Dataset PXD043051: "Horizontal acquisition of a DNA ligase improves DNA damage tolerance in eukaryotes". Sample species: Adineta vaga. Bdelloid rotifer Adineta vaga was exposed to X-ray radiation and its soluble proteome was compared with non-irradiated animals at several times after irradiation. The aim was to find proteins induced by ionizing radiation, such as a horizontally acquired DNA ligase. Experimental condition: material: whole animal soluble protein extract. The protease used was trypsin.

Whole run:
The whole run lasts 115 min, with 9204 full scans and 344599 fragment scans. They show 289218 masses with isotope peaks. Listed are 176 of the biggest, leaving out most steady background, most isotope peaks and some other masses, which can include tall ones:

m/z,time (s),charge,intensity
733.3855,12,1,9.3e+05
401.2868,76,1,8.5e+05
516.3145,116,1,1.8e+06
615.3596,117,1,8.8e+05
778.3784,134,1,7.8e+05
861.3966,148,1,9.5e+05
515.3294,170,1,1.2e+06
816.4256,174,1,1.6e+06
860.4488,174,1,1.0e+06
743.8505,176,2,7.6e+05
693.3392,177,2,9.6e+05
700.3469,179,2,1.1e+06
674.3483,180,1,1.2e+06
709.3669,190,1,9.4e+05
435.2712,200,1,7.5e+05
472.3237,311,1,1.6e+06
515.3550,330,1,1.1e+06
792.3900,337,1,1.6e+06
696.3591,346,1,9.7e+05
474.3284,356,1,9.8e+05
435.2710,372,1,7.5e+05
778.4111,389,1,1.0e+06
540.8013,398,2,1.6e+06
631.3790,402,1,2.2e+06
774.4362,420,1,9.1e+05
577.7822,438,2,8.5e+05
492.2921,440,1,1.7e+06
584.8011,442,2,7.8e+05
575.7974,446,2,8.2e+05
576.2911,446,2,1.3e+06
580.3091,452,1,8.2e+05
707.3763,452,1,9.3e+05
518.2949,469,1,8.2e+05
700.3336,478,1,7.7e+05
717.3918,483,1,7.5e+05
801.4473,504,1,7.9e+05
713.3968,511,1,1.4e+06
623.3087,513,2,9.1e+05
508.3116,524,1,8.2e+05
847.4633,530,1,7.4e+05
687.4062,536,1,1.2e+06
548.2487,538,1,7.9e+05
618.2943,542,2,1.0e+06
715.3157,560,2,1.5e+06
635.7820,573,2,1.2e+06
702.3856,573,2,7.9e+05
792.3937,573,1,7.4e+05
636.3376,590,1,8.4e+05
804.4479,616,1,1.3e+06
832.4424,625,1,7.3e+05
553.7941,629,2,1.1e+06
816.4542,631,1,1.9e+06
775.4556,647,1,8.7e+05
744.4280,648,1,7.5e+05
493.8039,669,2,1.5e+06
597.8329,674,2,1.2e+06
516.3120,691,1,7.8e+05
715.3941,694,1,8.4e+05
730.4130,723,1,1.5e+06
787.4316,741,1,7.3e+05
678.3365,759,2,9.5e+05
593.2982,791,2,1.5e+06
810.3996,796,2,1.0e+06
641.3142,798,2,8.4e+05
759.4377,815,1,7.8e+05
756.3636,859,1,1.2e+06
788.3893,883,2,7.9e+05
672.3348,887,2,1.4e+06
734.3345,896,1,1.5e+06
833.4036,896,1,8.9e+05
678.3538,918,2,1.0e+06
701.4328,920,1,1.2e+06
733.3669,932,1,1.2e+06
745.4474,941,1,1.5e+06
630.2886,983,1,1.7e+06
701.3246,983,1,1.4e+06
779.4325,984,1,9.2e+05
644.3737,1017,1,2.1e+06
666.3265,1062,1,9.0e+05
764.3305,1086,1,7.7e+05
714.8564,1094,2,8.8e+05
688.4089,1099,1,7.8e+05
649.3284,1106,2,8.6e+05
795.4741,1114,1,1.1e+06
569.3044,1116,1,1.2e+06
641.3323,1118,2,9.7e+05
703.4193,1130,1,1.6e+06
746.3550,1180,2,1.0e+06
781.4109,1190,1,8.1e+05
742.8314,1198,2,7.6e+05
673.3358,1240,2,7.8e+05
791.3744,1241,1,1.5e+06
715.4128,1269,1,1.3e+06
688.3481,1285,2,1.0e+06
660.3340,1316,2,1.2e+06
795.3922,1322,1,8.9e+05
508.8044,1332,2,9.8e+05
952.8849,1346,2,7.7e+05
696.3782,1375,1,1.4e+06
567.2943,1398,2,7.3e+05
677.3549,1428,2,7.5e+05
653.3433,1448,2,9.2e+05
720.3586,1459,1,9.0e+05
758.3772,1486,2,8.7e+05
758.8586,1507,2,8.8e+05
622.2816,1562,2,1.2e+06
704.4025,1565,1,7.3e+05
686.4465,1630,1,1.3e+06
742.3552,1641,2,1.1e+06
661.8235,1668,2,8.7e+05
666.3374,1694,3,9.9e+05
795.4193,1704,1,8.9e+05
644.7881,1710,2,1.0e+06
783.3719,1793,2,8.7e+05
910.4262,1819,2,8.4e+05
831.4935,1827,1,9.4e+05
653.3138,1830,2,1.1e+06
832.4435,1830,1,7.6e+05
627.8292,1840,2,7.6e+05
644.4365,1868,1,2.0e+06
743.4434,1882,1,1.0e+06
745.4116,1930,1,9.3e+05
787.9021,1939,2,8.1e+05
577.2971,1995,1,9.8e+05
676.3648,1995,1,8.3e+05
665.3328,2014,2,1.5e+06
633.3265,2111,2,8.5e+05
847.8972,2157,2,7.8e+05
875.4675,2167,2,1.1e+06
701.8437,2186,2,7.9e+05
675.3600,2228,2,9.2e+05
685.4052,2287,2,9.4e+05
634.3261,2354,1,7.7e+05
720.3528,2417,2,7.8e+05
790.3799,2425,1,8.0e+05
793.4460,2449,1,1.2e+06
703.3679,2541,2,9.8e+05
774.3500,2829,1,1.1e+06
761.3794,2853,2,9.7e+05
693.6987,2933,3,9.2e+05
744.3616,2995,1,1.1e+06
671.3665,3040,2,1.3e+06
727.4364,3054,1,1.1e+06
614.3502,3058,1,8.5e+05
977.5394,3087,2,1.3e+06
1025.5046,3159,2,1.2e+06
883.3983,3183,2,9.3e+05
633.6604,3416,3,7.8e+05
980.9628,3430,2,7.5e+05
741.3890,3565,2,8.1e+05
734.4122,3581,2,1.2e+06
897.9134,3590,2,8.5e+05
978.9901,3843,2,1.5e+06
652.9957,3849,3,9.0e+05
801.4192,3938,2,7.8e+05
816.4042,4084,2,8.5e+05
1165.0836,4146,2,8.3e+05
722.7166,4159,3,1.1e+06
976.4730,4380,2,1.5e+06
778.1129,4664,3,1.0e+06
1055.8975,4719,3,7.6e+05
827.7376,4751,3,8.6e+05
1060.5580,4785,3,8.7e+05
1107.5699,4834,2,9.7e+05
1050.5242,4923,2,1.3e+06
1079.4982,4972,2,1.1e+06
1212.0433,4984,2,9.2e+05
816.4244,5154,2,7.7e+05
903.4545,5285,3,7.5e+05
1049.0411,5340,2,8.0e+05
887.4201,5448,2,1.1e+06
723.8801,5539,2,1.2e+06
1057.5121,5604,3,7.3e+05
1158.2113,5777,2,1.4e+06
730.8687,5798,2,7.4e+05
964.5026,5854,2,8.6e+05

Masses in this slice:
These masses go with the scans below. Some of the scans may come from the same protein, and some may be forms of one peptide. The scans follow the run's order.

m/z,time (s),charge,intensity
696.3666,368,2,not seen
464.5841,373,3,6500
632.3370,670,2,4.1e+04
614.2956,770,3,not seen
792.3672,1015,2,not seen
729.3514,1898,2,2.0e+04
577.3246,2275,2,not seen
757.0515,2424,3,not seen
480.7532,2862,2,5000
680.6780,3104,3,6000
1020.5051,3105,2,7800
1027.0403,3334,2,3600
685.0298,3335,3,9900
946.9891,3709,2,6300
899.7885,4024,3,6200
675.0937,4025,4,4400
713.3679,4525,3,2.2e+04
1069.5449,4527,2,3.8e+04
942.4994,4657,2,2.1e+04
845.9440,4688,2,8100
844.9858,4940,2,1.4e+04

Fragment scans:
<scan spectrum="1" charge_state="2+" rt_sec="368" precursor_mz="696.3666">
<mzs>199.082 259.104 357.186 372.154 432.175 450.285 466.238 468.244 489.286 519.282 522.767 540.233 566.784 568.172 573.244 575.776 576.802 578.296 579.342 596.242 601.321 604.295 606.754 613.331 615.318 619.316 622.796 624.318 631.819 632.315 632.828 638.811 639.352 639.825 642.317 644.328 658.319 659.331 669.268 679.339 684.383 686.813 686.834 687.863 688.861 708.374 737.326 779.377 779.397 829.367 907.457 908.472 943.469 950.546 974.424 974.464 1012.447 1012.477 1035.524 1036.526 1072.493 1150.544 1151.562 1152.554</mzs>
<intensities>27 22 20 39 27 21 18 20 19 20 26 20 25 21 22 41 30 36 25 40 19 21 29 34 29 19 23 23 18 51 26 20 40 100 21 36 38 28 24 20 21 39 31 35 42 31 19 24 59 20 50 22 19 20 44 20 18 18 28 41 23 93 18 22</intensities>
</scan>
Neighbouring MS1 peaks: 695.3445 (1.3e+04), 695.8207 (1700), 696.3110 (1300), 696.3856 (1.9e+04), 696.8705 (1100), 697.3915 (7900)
Fragment assignments: 450.29 y3 +FRK | 708.37 y5 +EE | 779.40 y6 +A | 907.46 y7 +Q | 1035.52 y8 +Q | 1150.54 y9 +D | 575.78 y9(2+) | 639.83 y10(2+) +K | 613.33 b5 | 468.24 b4-NH3 | 1072.49 b9-NH3 | 687.86 parent-NH3(2+)
Suggested sequence: IKDQQAEEFRK 99%

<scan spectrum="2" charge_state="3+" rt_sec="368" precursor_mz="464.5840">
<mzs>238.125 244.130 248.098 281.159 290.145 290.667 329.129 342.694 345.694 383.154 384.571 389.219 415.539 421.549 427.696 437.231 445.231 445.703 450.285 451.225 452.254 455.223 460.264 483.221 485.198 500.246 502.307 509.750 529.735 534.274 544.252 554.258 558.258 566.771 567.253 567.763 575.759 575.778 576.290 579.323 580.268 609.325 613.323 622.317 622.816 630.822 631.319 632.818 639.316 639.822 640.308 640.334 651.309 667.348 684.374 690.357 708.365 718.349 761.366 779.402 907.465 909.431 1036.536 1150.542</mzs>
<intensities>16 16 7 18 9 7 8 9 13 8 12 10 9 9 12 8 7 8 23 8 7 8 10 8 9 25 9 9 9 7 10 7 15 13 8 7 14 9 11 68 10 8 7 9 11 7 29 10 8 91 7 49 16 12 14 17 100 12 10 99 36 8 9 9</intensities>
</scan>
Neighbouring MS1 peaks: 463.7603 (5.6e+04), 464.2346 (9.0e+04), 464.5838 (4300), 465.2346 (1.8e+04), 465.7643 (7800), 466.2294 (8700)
Same neutral mass as scan 1, in a different charge state and at about the same time. The peaks in common include scan 1's b5, y3, y5, y6, y7, y9, y9(2+) and y10(2+).
Fragment assignments: 450.29 y3 +FRK | 579.32 y4 +E | 708.37 y5 +E | 779.40 y6 +A | 907.47 y7 +Q | 1150.54 y9 +DQ | 575.78 y9(2+) | 639.82 y10(2+) +K | 613.32 b5 | 684.37 b6 +A | 281.16 y4-H2O(2+) | 690.36 y5-H2O | 445.23 y7-H2O(2+) | 509.75 y8-NH3(2+) | 566.77 y9-H2O(2+) | 630.82 y10-H2O(2+) | 631.32 y10-NH3(2+) | 667.35 b6-NH3 | 244.13 internal KD | 500.25 internal KDQQ
Suggested sequence: IKDQQAEEFRK 99%

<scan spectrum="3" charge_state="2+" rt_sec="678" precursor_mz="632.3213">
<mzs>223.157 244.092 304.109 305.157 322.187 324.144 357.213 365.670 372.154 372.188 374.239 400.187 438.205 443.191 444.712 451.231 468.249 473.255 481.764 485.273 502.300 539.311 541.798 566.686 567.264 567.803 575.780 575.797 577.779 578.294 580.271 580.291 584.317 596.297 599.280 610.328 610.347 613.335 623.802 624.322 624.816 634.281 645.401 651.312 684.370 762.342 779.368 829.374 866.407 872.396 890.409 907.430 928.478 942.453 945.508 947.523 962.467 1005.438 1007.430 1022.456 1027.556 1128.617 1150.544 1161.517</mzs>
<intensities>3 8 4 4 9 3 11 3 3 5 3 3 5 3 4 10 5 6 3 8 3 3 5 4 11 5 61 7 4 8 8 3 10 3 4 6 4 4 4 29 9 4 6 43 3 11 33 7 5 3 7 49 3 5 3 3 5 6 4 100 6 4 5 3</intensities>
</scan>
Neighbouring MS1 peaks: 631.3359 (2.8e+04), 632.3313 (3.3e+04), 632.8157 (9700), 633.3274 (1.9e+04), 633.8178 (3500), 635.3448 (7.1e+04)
Compared with scan 1, this peptide measures about 128.09 Da lighter. The peaks in common include that scan's b5. Moved by the same mass: scan 1's y3 to 322.19 (y2 here), y5 to 580.27 (y4 here), y6 to 651.31 (y5 here), y7 to 779.37 (y6 here), y8 to 907.43 (y7 here).
Fragment assignments: 322.19 y2 +FR | 451.23 y3 +E | 580.27 y4 +E | 651.31 y5 +A | 779.37 y6 +Q | 907.43 y7 +Q | 1022.46 y8 +D | 1150.54 y9 +K | 575.78 y9(2+) | 357.21 b3 +IKD | 485.27 b4 +Q | 613.34 b5 +Q | 684.37 b6 +A | 942.45 b8 +EE | 305.16 y2-NH3 | 634.28 y5-NH3 | 762.34 y6-NH3 | 890.41 y7-NH3 | 1005.44 y8-NH3 | 567.26 y9-NH3(2+) | 468.25 b4-NH3 | 623.80 parent-NH3(2+) | 244.09 internal DQ | 372.15 internal DQQ | 372.19 internal KDQ | 443.19 internal DQQA
Suggested sequence: IKDQQAEEFR 99%

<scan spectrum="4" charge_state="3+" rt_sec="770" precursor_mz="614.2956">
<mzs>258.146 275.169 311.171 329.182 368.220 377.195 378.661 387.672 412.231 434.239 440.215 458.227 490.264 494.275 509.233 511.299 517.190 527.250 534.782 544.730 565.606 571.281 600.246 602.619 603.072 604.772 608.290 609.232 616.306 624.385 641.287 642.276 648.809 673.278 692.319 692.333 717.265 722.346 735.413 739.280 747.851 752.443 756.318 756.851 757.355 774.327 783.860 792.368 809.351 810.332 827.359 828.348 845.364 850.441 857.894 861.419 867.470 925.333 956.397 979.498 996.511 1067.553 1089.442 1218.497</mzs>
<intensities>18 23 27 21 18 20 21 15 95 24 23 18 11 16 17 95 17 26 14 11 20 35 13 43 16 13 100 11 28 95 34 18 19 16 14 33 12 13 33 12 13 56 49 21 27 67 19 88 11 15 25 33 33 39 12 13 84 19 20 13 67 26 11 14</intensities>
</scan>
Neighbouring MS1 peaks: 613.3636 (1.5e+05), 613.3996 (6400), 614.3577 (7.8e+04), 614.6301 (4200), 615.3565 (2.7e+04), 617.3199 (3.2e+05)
Fragment assignments: 275.17 y2 +QK | 412.23 y3 +H | 511.30 y4 +V | 624.39 y5 +I | 752.44 y6 +Q | 867.47 y7 +D | 434.24 y7(2+) | 996.51 y8 +E | 1067.55 y9 +A | 648.81 y11(2+) +ND | 692.33 y12(2+) +S | 756.85 y13(2+) +E | 792.37 y14(2+) +A | 571.28 y15(3+) +K | 258.15 b2 +EK | 329.18 b3 +A | 458.23 b4 +E | 774.33 b7 +SND | 387.67 b7(2+) | 845.36 b8 +A | 1089.44 b10 +ED | 783.86 b14(2+) | 494.28 y4-NH3 | 735.41 y6-NH3 | 850.44 y7-NH3 | 979.50 y8-NH3 | 747.85 y13-H2O(2+) | 311.17 b3-H2O | 440.22 b4-H2O | 527.25 b5-H2O | 641.29 b6-H2O | 642.28 b6-NH3 | 756.32 b7-H2O | 378.66 b7-H2O(2+) | 827.36 b8-H2O | 828.35 b8-NH3 | 956.40 b9-H2O | 600.25 b11-H2O(2+) | 608.29 parent-H2O(3+) | 757.36 y13(2+) 13C
Suggested sequence: EKAESNDAEDQIVHQK 99%

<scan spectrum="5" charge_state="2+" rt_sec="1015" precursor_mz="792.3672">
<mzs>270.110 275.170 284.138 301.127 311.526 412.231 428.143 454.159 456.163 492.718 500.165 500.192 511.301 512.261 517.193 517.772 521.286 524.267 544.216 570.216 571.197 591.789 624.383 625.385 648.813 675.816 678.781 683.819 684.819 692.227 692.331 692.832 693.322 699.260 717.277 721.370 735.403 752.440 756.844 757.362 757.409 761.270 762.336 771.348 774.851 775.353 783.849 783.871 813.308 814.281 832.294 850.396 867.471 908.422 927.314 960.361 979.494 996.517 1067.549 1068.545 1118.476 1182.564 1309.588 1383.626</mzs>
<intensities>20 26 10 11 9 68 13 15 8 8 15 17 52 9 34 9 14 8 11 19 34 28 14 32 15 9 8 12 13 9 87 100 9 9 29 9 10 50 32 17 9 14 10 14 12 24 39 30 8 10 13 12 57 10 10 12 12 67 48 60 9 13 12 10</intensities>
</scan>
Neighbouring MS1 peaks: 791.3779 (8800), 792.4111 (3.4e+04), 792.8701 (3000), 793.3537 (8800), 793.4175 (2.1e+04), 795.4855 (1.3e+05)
Against scan 4, this peptide measures about 257.15 Da lighter. The peaks in common include scan 4's y5, y6, y7, y8, y9, y11(2+), y12(2+) and y13(2+). Moved by the same mass: scan 4's b7 to 517.19 (b5 here), b10 to 832.29 (b8 here).
Fragment assignments: 275.17 y2 +QK | 412.23 y3 +H | 511.30 y4 +V | 624.38 y5 +I | 752.44 y6 +Q | 867.47 y7 +D | 996.52 y8 +E | 1067.55 y9 +A | 1182.56 y10 +D | 591.79 y10(2+) | 648.81 y11(2+) +N | 1383.63 y12 +S | 692.33 y12(2+) | 756.84 y13(2+) +E | 517.19 b5 | 717.28 b7 +AE | 832.29 b8 +D | 960.36 b9 +Q | 1309.59 b12 +IVH | 735.40 y6-NH3 | 979.49 y8-NH3 | 683.82 y12-NH3(2+) | 270.11 b3-H2O | 500.17 b5-NH3 | 570.22 b6-H2O | 571.20 b6-NH3 | 699.26 b7-H2O | 814.28 b8-H2O | 783.85 parent-NH3(2+) | 692.83 y12(2+) 13C | 1068.55 y9 13C
Suggested sequence: AESNDAEDQIVHQK 99%

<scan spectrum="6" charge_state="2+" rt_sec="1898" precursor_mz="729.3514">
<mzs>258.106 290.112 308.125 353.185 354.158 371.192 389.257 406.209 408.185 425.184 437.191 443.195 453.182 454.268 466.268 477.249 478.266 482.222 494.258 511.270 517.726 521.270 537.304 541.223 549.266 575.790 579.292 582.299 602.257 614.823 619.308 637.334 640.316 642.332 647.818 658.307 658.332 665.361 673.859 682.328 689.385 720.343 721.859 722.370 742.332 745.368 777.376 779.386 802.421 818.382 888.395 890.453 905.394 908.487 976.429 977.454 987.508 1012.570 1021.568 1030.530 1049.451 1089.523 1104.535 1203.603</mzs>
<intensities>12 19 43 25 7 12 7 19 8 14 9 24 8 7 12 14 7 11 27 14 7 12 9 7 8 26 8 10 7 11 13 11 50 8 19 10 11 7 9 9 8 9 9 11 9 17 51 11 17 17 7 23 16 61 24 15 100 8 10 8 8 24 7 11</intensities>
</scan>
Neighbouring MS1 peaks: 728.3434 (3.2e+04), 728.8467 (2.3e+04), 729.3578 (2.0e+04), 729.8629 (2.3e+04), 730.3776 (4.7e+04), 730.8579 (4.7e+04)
Fragment assignments: 406.21 y3 +C[Carbamidomethyl]VK | 477.25 y4 +A | 640.32 y5 +Y | 777.38 y6 +H | 890.45 y7 +I | 987.51 y8 +P | 494.26 y8(2+) | 575.79 y9(2+) +Y | 619.31 y10(2+) +S | 647.82 y11(2+) +G | 308.13 b3 +YGS | 818.38 b7 | 290.11 b3-H2O | 453.18 b4-H2O | 482.22 b8-H2O(2+) | 720.34 parent-H2O(2+) | 511.27 internal YPIH | 742.33 internal PIHYAC[Carbamidomethyl]
Suggested sequence: YGSYPIHYAC[Carbamidomethyl]VK 99%

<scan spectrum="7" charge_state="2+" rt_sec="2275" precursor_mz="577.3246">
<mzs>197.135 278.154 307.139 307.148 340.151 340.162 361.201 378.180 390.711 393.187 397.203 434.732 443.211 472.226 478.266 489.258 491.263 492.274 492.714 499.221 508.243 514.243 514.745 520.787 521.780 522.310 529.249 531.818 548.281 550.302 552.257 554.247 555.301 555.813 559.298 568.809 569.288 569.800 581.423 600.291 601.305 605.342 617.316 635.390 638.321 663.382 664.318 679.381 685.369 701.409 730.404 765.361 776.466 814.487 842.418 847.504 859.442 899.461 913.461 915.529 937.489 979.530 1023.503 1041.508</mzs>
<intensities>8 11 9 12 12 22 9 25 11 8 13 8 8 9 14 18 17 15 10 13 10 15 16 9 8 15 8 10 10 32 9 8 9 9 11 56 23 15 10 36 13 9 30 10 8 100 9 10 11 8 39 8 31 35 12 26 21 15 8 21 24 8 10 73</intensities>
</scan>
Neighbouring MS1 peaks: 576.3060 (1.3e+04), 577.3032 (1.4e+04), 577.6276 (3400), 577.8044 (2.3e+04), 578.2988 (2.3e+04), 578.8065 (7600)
Fragment assignments: 378.18 y3 +AC[Carbamidomethyl]K | 491.26 y4 +L | 814.49 y7 +PLI | 340.16 b3 +QQT[Dehydrated] | 550.30 b5 +PL | 663.38 b6 +I | 776.47 b7 +L | 847.50 b8 +A | 635.39 a6 | 568.81 parent-NH3(2+)
Suggested sequence: QQT[Dehydrated]PLILAC[Carbamidomethyl]K 40% / other 60%

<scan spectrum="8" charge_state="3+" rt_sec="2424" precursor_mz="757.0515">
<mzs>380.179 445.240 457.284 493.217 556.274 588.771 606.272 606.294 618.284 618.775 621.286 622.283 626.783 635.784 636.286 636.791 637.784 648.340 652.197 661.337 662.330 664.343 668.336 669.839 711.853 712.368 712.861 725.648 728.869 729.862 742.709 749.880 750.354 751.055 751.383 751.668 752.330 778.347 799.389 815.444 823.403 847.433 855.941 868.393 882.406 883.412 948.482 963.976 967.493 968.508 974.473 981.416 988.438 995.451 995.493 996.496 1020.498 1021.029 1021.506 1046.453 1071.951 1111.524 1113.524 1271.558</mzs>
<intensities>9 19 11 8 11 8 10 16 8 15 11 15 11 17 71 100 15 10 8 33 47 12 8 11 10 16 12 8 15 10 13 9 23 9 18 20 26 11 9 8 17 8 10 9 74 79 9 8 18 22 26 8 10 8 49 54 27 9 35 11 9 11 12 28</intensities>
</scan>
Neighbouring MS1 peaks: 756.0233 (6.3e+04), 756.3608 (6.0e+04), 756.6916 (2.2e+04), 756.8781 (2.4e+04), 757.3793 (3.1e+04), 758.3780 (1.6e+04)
Fragment assignments: 445.24 y4 | 974.47 y9 | 1111.52 y10 +H | 556.27 y10(2+) | 661.34 y12(2+) +PI | 711.85 y13(2+) +T | 1020.50 y18(2+) | 606.29 b5 | 847.43 b7 +QI | 948.48 b8 +T | 648.34 b11(2+) +PIH | 799.39 b14(2+) +C[Carbamidomethyl]AA | 855.94 b15(2+) +I | 751.06 parent-H2O(3+) | 751.38 parent-NH3(3+)
Suggested sequence: TKDNFQITPIHC[Carbamidomethyl]AAINPNSK 90%
Apparently also in the isolation window: RINDYYGLPQGTEHQC[Carbamidomethyl]WK (3+, m/z 755.69): 621.29 y4 | 662.33 b5 | 882.41 b7 | 995.49 b8

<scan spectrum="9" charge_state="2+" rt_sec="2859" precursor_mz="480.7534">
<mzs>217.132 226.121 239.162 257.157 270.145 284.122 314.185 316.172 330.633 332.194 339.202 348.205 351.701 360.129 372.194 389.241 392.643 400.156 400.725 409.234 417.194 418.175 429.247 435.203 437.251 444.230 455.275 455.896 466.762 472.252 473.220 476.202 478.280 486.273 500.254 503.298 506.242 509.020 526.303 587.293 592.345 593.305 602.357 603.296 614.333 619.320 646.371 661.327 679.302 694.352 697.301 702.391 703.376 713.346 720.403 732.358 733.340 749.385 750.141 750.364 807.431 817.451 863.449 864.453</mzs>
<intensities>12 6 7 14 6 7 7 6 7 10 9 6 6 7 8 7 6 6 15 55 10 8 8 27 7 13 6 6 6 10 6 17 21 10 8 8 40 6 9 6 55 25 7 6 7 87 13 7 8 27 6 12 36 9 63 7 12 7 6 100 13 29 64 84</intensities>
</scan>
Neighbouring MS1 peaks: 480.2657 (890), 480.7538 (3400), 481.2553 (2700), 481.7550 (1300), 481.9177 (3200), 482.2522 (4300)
Fragment assignments: 435.20 y3 +C[Carbamidomethyl]QK | 506.24 y4 +A | 619.32 y5 +L | 750.36 y6 +M | 863.45 y7 +L | 455.28 b4 | 526.30 b5 +A | 417.19 y3-H2O | 418.18 y3-NH3 | 733.34 y6-NH3 | 437.25 b4-H2O | 314.19 a3 | 473.22 internal LAC[Carbamidomethyl]Q | 476.20 internal MLAC[Carbamidomethyl]
Suggested sequence: PLMLAC[Carbamidomethyl]QK 99%

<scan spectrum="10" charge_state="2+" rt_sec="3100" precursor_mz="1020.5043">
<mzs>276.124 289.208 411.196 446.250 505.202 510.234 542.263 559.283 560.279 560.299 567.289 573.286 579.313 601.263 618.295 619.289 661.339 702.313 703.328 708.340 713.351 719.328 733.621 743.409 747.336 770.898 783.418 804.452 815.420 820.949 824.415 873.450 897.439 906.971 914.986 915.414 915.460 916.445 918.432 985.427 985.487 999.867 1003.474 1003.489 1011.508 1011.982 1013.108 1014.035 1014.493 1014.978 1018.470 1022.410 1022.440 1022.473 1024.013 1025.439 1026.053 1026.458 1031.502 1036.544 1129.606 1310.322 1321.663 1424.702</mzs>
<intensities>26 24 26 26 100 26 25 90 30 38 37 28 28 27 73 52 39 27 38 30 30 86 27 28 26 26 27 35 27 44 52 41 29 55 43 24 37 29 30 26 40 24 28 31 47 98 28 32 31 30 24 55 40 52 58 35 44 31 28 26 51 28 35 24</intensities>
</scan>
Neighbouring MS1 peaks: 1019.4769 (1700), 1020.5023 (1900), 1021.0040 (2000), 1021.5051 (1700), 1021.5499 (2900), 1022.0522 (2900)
Compared with scan 8, the neutral mass is about 229.14 Da lighter. Recurring here: that scan's y12(2+). Shifted by that mass: that scan's b7 to 618.30 (b5 here), b8 to 719.33 (b6 here).
Fragment assignments: 559.28 y5 | 743.41 y7 +AI | 1321.66 y12 | 661.34 y12(2+) | 505.20 b4 | 618.30 b5 +I | 719.33 b6 +T | 542.26 y5-NH3 | 897.44 y16-NH3(2+) | 601.26 b5-NH3 | 702.31 b6-NH3 | 1011.51 parent-H2O(2+) | 1011.98 parent-NH3(2+)
Suggested sequence: DNFQITPIHC[Carbamidomethyl]AAINPNSK 90%

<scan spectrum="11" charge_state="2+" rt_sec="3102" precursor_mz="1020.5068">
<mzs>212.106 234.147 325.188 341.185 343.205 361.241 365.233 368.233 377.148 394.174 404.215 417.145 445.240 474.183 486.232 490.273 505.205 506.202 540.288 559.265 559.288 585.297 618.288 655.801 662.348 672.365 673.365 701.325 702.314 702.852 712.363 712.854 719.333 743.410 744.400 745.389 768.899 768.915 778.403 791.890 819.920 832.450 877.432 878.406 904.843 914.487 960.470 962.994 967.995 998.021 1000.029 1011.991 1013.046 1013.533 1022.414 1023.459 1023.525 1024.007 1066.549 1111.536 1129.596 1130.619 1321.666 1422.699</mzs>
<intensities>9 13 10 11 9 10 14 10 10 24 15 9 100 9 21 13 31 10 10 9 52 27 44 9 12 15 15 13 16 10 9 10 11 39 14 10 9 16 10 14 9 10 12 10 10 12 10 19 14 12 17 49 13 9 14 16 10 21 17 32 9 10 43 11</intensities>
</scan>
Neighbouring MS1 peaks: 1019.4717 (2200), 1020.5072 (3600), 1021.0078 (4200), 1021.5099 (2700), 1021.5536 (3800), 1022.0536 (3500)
The same precursor as scan 10 and at about the same time. Shared peaks include scan 10's b4, b5, b6, y5, y7 and y12.
Fragment assignments: 234.15 y2 +SK | 445.24 y4 +PN | 559.29 y5 +N | 672.37 y6 +I | 743.41 y7 +A | 1111.54 y10 +HC[Carbamidomethyl]A | 1321.67 y12 +PI | 1422.70 y13 +T | 962.99 y17(2+) | 377.15 b3 +DNF | 505.21 b4 +Q | 618.29 b5 +I | 719.33 b6 +T | 1066.55 b9 +PIH | 702.85 y13-H2O(2+) | 701.33 b6-H2O | 702.31 b6-NH3 | 1011.99 parent-NH3(2+) | 212.11 internal NP | 325.19 internal INP
Suggested sequence: DNFQITPIHC[Carbamidomethyl]AAINPNSK 99%

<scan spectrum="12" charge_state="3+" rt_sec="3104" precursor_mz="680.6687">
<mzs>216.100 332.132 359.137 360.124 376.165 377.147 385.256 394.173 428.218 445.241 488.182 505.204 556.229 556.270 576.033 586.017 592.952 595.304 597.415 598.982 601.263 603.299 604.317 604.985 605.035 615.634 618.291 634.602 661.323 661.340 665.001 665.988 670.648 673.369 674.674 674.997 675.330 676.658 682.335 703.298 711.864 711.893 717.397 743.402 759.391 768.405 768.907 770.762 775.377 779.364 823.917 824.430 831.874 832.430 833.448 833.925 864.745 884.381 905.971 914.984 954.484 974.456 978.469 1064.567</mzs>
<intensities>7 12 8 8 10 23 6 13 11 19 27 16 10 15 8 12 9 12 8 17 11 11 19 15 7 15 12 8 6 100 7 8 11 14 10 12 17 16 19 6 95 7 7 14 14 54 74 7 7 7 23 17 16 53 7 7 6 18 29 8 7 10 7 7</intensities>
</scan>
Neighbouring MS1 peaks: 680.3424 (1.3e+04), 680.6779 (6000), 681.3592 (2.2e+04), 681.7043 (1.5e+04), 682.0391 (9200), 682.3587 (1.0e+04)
The same neutral mass as scan 10, in a different charge state and at about the same time. Shared peaks include scan 10's b4, b5, y7 and y12(2+).
Fragment assignments: 445.24 y4 | 743.40 y7 +AIN | 556.27 y10(2+) +HC[Carbamidomethyl]A | 661.34 y12(2+) +PI | 711.86 y13(2+) +T | 768.41 y14(2+) +I | 832.43 y15(2+) +Q | 905.97 y16(2+) +F | 604.32 y16(3+) | 377.15 b3 +DNF | 505.20 b4 +Q | 618.29 b5 +I | 428.22 y4-NH3 | 759.39 y14-H2O(2+) | 823.92 y15-NH3(2+) | 954.48 y17-NH3(2+) | 359.14 b3-H2O | 360.12 b3-NH3 | 488.18 b4-NH3 | 601.26 b5-NH3 | 674.67 parent-H2O(3+) | 675.00 parent-NH3(3+) | 675.33 parent-NH3(3+) 13C | 768.91 y14(2+) 13C
Suggested sequence: DNFQITPIHC[Carbamidomethyl]AAINPNSK 99%

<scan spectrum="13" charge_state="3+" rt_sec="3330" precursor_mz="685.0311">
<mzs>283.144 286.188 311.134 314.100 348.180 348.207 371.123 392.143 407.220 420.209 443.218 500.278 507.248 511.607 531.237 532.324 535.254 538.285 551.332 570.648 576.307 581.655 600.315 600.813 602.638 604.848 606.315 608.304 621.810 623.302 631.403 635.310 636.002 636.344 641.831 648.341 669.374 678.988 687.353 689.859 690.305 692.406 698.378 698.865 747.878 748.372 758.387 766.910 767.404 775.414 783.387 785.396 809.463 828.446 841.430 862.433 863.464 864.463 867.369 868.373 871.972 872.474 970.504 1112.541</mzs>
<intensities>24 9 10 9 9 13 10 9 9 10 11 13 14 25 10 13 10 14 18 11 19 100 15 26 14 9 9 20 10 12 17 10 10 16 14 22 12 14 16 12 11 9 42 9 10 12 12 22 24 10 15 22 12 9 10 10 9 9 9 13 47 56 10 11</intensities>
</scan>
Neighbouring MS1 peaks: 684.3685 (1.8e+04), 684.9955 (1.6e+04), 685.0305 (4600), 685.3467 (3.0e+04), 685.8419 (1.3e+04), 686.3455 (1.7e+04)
Fragment assignments: 535.25 y4 | 648.34 y5 +L | 785.40 y6 +H | 507.25 y8(2+) +NN | 1112.54 y9 +V | 606.32 y10(2+) +V | 641.83 y11(2+) +A | 698.38 y12(2+) +L | 766.91 y13(2+) +H | 871.97 y15(2+) +PL | 636.00 y16(3+) +Y | 311.13 b2 +FY | 689.86 y12-NH3(2+) | 758.39 y13-NH3(2+) | 863.46 y15-NH3(2+) | 283.14 a2 | 532.32 internal PLHLA | 872.47 y15(2+) 13C
Suggested sequence: FYPLHLAVVNNHLEC[Carbamidomethyl]VK 99%

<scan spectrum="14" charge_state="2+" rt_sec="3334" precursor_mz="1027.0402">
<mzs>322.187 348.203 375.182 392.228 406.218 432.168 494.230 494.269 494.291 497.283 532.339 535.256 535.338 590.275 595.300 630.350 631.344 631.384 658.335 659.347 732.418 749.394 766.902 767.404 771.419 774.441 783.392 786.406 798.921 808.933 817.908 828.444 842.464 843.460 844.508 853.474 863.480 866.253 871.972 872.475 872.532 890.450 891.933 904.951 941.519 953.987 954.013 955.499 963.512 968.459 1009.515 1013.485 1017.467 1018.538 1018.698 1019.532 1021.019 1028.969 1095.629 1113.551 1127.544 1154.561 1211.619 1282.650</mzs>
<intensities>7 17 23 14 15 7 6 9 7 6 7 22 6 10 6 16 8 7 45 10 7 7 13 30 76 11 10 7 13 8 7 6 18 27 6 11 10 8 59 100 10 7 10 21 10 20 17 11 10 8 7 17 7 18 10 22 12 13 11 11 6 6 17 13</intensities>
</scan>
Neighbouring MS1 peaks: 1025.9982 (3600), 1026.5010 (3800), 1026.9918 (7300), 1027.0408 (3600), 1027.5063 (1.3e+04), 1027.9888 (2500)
Same neutral mass as scan 13, at another charge and at about the same time. Shared peaks include that scan's y4, y13(2+) and y15(2+).
Fragment assignments: 406.22 y3 +C[Carbamidomethyl]VK | 535.26 y4 +E | 1013.49 y8 | 1211.62 y10 +VV | 1282.65 y11 +A | 766.90 y13(2+) +HL | 871.97 y15(2+) +PL | 658.34 b5 | 771.42 b6 +L | 842.46 b7 +A | 941.52 b8 +V | 953.99 b16(2+) | 1018.54 parent-NH3(2+) | 322.19 internal HLA | 348.20 internal PLH | 872.48 y15(2+) 13C
Suggested sequence: FYPLHLAVVNNHLEC[Carbamidomethyl]VK 99%

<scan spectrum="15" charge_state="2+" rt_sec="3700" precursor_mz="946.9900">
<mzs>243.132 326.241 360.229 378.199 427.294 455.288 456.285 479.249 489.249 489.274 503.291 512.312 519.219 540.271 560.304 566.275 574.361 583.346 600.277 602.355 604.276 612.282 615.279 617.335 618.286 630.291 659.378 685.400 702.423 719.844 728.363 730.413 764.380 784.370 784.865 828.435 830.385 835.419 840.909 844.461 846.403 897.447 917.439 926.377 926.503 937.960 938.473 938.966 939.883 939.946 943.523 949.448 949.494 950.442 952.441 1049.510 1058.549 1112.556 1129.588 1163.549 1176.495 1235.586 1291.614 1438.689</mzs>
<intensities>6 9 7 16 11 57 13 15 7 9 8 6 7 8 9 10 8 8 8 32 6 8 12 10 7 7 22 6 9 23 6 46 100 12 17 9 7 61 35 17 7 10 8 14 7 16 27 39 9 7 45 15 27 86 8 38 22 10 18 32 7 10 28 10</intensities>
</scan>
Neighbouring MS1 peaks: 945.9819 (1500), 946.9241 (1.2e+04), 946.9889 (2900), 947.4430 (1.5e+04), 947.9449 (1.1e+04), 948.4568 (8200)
Fragment assignments: 378.20 y4 | 479.25 y5 +T | 566.28 y6 +S | 764.38 y8 +PT | 835.42 y9 +A | 950.44 y10 +D | 1049.51 y11 +V | 1163.55 y12 +N | 1291.61 y14 +GA | 1438.69 y15 +F | 719.84 y15(2+) | 784.37 y16(2+) +E | 840.91 y17(2+) +L | 897.45 y18(2+) +L | 326.24 b3 +VLL | 455.29 b4 +E | 602.36 b5 +F | 659.38 b6 +G | 730.41 b7 +A | 844.46 b8 +N | 943.52 b9 +V | 1058.55 b10 +D | 1129.59 b11 +A | 926.50 b9-NH3 | 1112.56 b11-NH3 | 427.29 a4 | 574.36 a5 | 702.42 a7 | 938.47 parent-NH3(2+) | 243.13 internal LE | 784.87 y16(2+) 13C
Suggested sequence: VLLEFGANVDAPTSTSSGK 99%

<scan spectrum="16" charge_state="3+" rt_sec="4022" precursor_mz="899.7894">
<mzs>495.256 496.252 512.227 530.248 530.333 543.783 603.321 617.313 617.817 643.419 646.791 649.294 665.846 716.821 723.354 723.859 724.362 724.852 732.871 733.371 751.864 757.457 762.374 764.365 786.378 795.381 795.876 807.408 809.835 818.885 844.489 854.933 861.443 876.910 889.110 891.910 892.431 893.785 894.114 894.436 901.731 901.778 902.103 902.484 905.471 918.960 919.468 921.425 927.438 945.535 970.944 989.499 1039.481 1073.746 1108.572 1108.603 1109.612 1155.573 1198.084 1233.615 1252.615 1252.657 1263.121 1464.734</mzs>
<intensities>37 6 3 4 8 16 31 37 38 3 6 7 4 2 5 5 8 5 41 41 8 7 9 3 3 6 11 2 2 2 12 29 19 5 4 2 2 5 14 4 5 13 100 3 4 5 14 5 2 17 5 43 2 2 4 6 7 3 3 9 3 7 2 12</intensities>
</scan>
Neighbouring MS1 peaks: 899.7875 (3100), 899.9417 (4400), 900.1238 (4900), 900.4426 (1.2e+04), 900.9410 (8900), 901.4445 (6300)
Fragment assignments: 530.33 y4 | 643.42 y5 +I | 757.46 y6 +N | 844.49 y7 +S | 945.54 y8 +T | 1108.60 y9 +Y | 1252.66 y11 +GS | 1464.73 y13 +PD | 732.87 y13(2+) | 854.93 y15(2+) +PF | 918.96 y16(2+) +Q | 512.23 b4 | 649.29 b5 +H | 762.37 b6 +L | 861.44 b7 +V | 989.50 b8 +Q | 495.26 b8(2+) | 543.78 b9(2+) +P | 1233.62 b10 +F | 617.31 b10(2+) | 665.85 b11(2+) +P | 723.35 b12(2+) +D | 751.86 b13(2+) +G | 795.38 b14(2+) +S | 876.91 b15(2+) +Y | 927.44 b16(2+) +T | 970.94 b17(2+) +S | 617.82 y11-H2O(2+) | 723.86 y13-H2O(2+) | 724.36 y13-NH3(2+) | 786.38 b14-H2O(2+) | 893.79 parent-H2O(3+) | 894.11 parent-NH3(3+) | 733.37 y13(2+) 13C | 795.88 b14(2+) 13C | 1109.61 y9 13C
Suggested sequence: TC[Carbamidomethyl]IHHLVQPFPDGSYTSNIELLR 99%

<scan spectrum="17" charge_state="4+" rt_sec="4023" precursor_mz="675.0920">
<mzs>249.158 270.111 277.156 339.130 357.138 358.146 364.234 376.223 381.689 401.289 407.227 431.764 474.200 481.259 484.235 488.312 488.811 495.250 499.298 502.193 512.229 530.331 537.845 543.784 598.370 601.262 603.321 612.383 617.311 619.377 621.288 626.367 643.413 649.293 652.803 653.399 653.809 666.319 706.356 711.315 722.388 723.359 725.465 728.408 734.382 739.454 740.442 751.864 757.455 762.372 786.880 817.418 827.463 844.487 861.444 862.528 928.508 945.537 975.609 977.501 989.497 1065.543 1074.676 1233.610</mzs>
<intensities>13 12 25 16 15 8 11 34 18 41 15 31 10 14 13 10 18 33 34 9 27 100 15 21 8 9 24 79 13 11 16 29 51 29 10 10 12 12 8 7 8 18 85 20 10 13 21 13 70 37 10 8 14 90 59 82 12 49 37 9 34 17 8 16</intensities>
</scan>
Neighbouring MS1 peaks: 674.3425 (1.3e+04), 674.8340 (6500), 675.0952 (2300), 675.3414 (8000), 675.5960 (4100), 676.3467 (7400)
The same neutral mass as scan 16, in a different charge state and at about the same time. The peaks in common include scan 16's b10(2+), b12(2+), b13(2+), y4, y5, y6, y7 and y8.
Fragment assignments: 401.29 y3 +LLR | 530.33 y4 +E | 643.41 y5 +I | 757.46 y6 +N | 844.49 y7 +S | 945.54 y8 +T | 512.23 b4 | 649.29 b5 +H | 762.37 b6 +L | 381.69 b6(2+) | 861.44 b7 +V | 989.50 b8 +Q | 495.25 b8(2+) | 543.78 b9(2+) +P | 1233.61 b10 +F | 617.31 b10(2+) | 723.36 b12(2+) +PD | 751.86 b13(2+) +G | 739.45 y6-H2O | 827.46 y7-NH3 | 928.51 y8-NH3 | 484.24 a4 | 270.11 internal PDG | 357.14 internal PDGS | 601.26 internal PFPDGS
Suggested sequence: TC[Carbamidomethyl]IHHLVQPFPDGSYTSNIELLR 99%
Apparently also in the isolation window: LYVIHLLPNLR (2+, m/z 675.92): 277.16 b2 | 376.22 b3 | 499.30 y4 | 612.38 y5 | 626.37 b5 | 725.47 y6 | 862.53 y7 | 975.61 y8 | 1074.68 y9

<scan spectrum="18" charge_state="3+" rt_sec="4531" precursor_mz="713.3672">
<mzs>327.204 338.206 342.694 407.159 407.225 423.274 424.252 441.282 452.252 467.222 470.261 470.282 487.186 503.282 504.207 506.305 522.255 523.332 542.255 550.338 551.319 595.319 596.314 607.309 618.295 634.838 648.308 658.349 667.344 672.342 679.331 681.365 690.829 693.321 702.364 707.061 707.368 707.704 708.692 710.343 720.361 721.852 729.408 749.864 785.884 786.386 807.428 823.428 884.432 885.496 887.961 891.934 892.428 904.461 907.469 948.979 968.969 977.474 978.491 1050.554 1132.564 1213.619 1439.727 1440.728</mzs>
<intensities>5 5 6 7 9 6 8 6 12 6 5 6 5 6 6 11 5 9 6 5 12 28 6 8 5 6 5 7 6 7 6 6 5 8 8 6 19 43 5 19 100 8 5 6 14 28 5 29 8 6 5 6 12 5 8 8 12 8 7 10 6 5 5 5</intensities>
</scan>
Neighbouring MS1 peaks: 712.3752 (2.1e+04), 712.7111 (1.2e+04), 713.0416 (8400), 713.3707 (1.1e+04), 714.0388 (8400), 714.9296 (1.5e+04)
Fragment assignments: 467.22 y3 +YER | 595.32 y4 +K | 710.34 y5 +D | 823.43 y6 +L | 1050.55 y8 +NI | 1213.62 y9 +Y | 607.31 y9(2+) | 1439.73 y11 +PE | 720.36 y11(2+) | 785.88 y12(2+) +M | 892.43 y14(2+) +NV | 948.98 y15(2+) +L | 693.32 y5-NH3 | 338.21 b3-NH3 | 452.25 b4-NH3 | 550.34 b5-H2O | 551.32 b5-NH3 | 681.37 b6-H2O | 907.47 b8-H2O | 707.37 parent-H2O(3+) | 327.20 internal LNV | 504.21 internal PEYN | 707.70 parent-H2O(3+) 13C | 1440.73 y11 13C
Suggested sequence: QLLNVMPEYNILDKYER 99%

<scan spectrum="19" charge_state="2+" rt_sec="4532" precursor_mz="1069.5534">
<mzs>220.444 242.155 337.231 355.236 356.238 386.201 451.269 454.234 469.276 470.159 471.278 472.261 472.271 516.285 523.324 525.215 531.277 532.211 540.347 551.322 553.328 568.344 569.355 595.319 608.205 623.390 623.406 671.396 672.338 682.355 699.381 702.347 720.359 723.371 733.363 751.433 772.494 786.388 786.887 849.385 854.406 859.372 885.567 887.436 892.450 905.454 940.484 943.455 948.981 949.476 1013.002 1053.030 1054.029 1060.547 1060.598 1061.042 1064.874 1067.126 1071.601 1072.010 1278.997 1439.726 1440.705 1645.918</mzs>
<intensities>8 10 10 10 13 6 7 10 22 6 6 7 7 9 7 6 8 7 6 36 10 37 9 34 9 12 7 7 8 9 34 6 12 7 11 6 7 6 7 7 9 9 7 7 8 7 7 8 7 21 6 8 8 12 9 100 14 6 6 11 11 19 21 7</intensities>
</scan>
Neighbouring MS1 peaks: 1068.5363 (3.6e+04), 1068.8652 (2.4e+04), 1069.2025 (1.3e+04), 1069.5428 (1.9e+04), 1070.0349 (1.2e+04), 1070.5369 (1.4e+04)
The same neutral mass as scan 18, at another charge and at about the same time. Shared peaks include scan 18's y4, y11, y11(2+) and y15(2+).
Fragment assignments: 595.32 y4 | 1439.73 y11 | 720.36 y11(2+) | 892.45 y14(2+) +NVM | 948.98 y15(2+) +L | 355.24 b3 +QLL | 469.28 b4 +N | 568.34 b5 +V | 699.38 b6 +M | 940.48 y15-NH3(2+) | 451.27 b4-H2O | 551.32 b5-NH3 | 682.36 b6-NH3 | 540.35 a5 | 1060.55 parent-H2O(2+) | 1061.04 parent-NH3(2+)
Suggested sequence: QLLNVMPEYNILDKYER 90%

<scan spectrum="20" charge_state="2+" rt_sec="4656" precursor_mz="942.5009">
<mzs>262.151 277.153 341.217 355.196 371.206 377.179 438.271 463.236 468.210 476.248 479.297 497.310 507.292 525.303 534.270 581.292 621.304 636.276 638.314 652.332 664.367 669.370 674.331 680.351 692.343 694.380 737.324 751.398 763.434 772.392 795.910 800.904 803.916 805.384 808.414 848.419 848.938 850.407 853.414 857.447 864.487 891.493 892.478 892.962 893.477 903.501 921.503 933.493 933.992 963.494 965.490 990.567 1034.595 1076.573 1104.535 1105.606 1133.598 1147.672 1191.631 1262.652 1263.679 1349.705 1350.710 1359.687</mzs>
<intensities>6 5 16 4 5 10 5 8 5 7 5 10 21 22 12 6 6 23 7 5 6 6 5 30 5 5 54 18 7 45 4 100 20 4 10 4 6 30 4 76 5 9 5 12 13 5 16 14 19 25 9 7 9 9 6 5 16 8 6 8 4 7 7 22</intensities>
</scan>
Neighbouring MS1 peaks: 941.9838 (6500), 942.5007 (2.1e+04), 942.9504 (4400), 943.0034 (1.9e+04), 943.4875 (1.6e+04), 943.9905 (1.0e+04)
Fragment assignments: 664.37 y5 | 763.43 y6 +V | 891.49 y7 +Q | 1105.61 y9 +TI | 1263.68 y11 +AS | 1350.71 y12 +S | 277.15 b2 +YI | 463.24 b3 +W | 534.27 b4 +A | 621.30 b5 +S | 692.34 b6 +A | 795.91 y14-NH3(2+) | 674.33 b6-H2O | 1104.54 b10-NH3 | 933.49 parent-H2O(2+) | 933.99 parent-NH3(2+)
Suggested sequence: YIWASASTIQVEQIFK 90%

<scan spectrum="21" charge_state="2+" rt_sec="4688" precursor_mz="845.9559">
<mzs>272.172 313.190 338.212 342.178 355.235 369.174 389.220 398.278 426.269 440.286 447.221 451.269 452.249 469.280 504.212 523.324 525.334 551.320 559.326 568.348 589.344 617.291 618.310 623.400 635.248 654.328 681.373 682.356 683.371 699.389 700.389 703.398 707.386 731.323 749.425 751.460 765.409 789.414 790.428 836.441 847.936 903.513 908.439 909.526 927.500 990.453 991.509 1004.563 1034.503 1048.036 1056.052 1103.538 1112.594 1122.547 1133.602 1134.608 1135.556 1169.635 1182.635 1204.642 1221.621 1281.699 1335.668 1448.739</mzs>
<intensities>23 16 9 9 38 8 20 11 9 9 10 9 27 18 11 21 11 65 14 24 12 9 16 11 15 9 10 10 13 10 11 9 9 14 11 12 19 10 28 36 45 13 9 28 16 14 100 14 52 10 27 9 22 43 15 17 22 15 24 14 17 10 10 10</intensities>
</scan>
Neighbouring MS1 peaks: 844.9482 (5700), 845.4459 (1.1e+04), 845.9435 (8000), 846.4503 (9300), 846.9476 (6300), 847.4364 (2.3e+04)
Fragment assignments: 765.41 y6 | 991.51 y8 +PE | 1122.55 y9 +M | 1221.62 y10 +V | 1335.67 y11 +N | 1448.74 y12 +L | 355.24 b3 +QLL | 469.28 b4 +N | 568.35 b5 +V | 699.39 b6 +M | 338.21 b3-NH3 | 451.27 b4-H2O | 452.25 b4-NH3 | 551.32 b5-NH3 | 681.37 b6-H2O | 682.36 b6-NH3 | 908.44 b8-NH3 | 836.44 parent-H2O(2+) | 440.29 internal LLNV | 504.21 internal PEYN | 617.29 internal PEYNI | 700.39 b6 13C
Suggested sequence: QLLNVMPEYNILDK at M+1 90%

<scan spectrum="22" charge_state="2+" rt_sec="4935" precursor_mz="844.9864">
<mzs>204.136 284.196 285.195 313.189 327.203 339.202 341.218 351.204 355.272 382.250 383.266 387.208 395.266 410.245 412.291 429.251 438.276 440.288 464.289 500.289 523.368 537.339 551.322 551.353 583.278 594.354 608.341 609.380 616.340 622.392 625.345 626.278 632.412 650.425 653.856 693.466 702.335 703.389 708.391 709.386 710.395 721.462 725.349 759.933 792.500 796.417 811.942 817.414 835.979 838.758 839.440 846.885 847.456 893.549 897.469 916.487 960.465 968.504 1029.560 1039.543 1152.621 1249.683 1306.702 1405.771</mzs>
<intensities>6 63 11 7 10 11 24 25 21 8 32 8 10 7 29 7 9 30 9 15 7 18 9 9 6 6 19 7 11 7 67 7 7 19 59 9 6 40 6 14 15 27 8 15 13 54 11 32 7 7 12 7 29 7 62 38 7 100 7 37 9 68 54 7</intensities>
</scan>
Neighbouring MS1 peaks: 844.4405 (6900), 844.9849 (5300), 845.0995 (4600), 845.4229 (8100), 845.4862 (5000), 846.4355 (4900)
Fragment assignments: 204.14 y2 +GK | 351.20 y3 +F | 464.29 y4 +L | 551.32 y5 +S | 608.34 y6 +G | 897.47 y9 +MAS | 968.50 y10 +A | 1039.54 y11 +A | 1152.62 y12 +L | 1249.68 y13 +P | 625.35 y13(2+) | 1306.70 y14 +G | 653.86 y14(2+) | 1405.77 y15 +V | 703.39 y15(2+) | 759.93 y16(2+) +L | 284.20 b3 +GLL | 383.27 b4 +V | 440.29 b5 +G | 537.34 b6 +P | 650.43 b7 +L | 721.46 b8 +A | 792.50 b9 +A | 616.34 y13-H2O(2+) | 632.41 b7-H2O | 355.27 a4 | 412.29 a5 | 693.47 a8 | 835.98 parent-H2O(2+) | 387.21 internal LAAM
Suggested sequence: GLLVGPLAAMASGSLFGK 90%

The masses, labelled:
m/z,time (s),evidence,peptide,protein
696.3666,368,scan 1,IKDQQAEEFRK,Stathmin (A0A813U7R6)
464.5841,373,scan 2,IKDQQAEEFRK,Stathmin (A0A813U7R6)
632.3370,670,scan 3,IKDQQAEEFR,Stathmin (A0A813U7R6)
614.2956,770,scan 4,EKAESNDAEDQIVHQK,Poly [ADP-ribose] polymerase (A0A813RW27)
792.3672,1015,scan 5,AESNDAEDQIVHQK,Poly [ADP-ribose] polymerase (A0A813RW27)
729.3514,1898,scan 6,YGSYPIHYAC[Carbamidomethyl]VK,Poly [ADP-ribose] polymerase (A0A813RW27)
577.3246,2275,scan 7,QQT[Dehydrated]PLILAC[Carbamidomethyl]K (only a guess),"Poly [ADP-ribose] polymerase (A0A813RW27), if the peptide is right"
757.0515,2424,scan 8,TKDNFQITPIHC[Carbamidomethyl]AAINPNSK,Poly [ADP-ribose] polymerase (A0A813RW27)
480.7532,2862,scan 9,PLMLAC[Carbamidomethyl]QK,Poly [ADP-ribose] polymerase (A0A813RW27)
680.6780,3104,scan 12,DNFQITPIHC[Carbamidomethyl]AAINPNSK,Poly [ADP-ribose] polymerase (A0A813RW27)
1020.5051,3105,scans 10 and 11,DNFQITPIHC[Carbamidomethyl]AAINPNSK,Poly [ADP-ribose] polymerase (A0A813RW27)
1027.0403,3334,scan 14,FYPLHLAVVNNHLEC[Carbamidomethyl]VK,Poly [ADP-ribose] polymerase (A0A813RW27)
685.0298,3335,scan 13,FYPLHLAVVNNHLEC[Carbamidomethyl]VK,Poly [ADP-ribose] polymerase (A0A813RW27)
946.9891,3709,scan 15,VLLEFGANVDAPTSTSSGK,Poly [ADP-ribose] polymerase (A0A813RW27)
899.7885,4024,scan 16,TC[Carbamidomethyl]IHHLVQPFPDGSYTSNIELLR,Poly [ADP-ribose] polymerase (A0A813RW27)
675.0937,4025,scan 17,TC[Carbamidomethyl]IHHLVQPFPDGSYTSNIELLR,Poly [ADP-ribose] polymerase (A0A813RW27)
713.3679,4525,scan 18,QLLNVMPEYNILDKYER,Poly [ADP-ribose] polymerase (A0A813RW27)
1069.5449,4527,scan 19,QLLNVMPEYNILDKYER,Poly [ADP-ribose] polymerase (A0A813RW27)
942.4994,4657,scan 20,YIWASASTIQVEQIFK,a variant or close relative of Poly [ADP-ribose] polymerase (A0A813RW27)
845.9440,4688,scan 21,QLLNVMPEYNILDK at M+1,Poly [ADP-ribose] polymerase (A0A813RW27)
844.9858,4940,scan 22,GLLVGPLAAMASGSLFGK,Poly [ADP-ribose] polymerase (A0A813RW27)

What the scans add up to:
- Scans 1, 2 and 3: 2 peptides of Stathmin (EDS130_LOCUS5923, A0A813U7R6, Adineta ricciae). These scans cover residues 100-110 of its 214 residues.
- Scans 4, 5, 6, 8, 9, 10, 11, 12, 13, 14, 15, 16, 17, 18, 19, 20, 21 and 22: 13 peptides of Poly [ADP-ribose] polymerase (BJG266_LOCUS4536, A0A813RW27, Adineta steineri) or of its close relatives. Scan 7 may belong here too.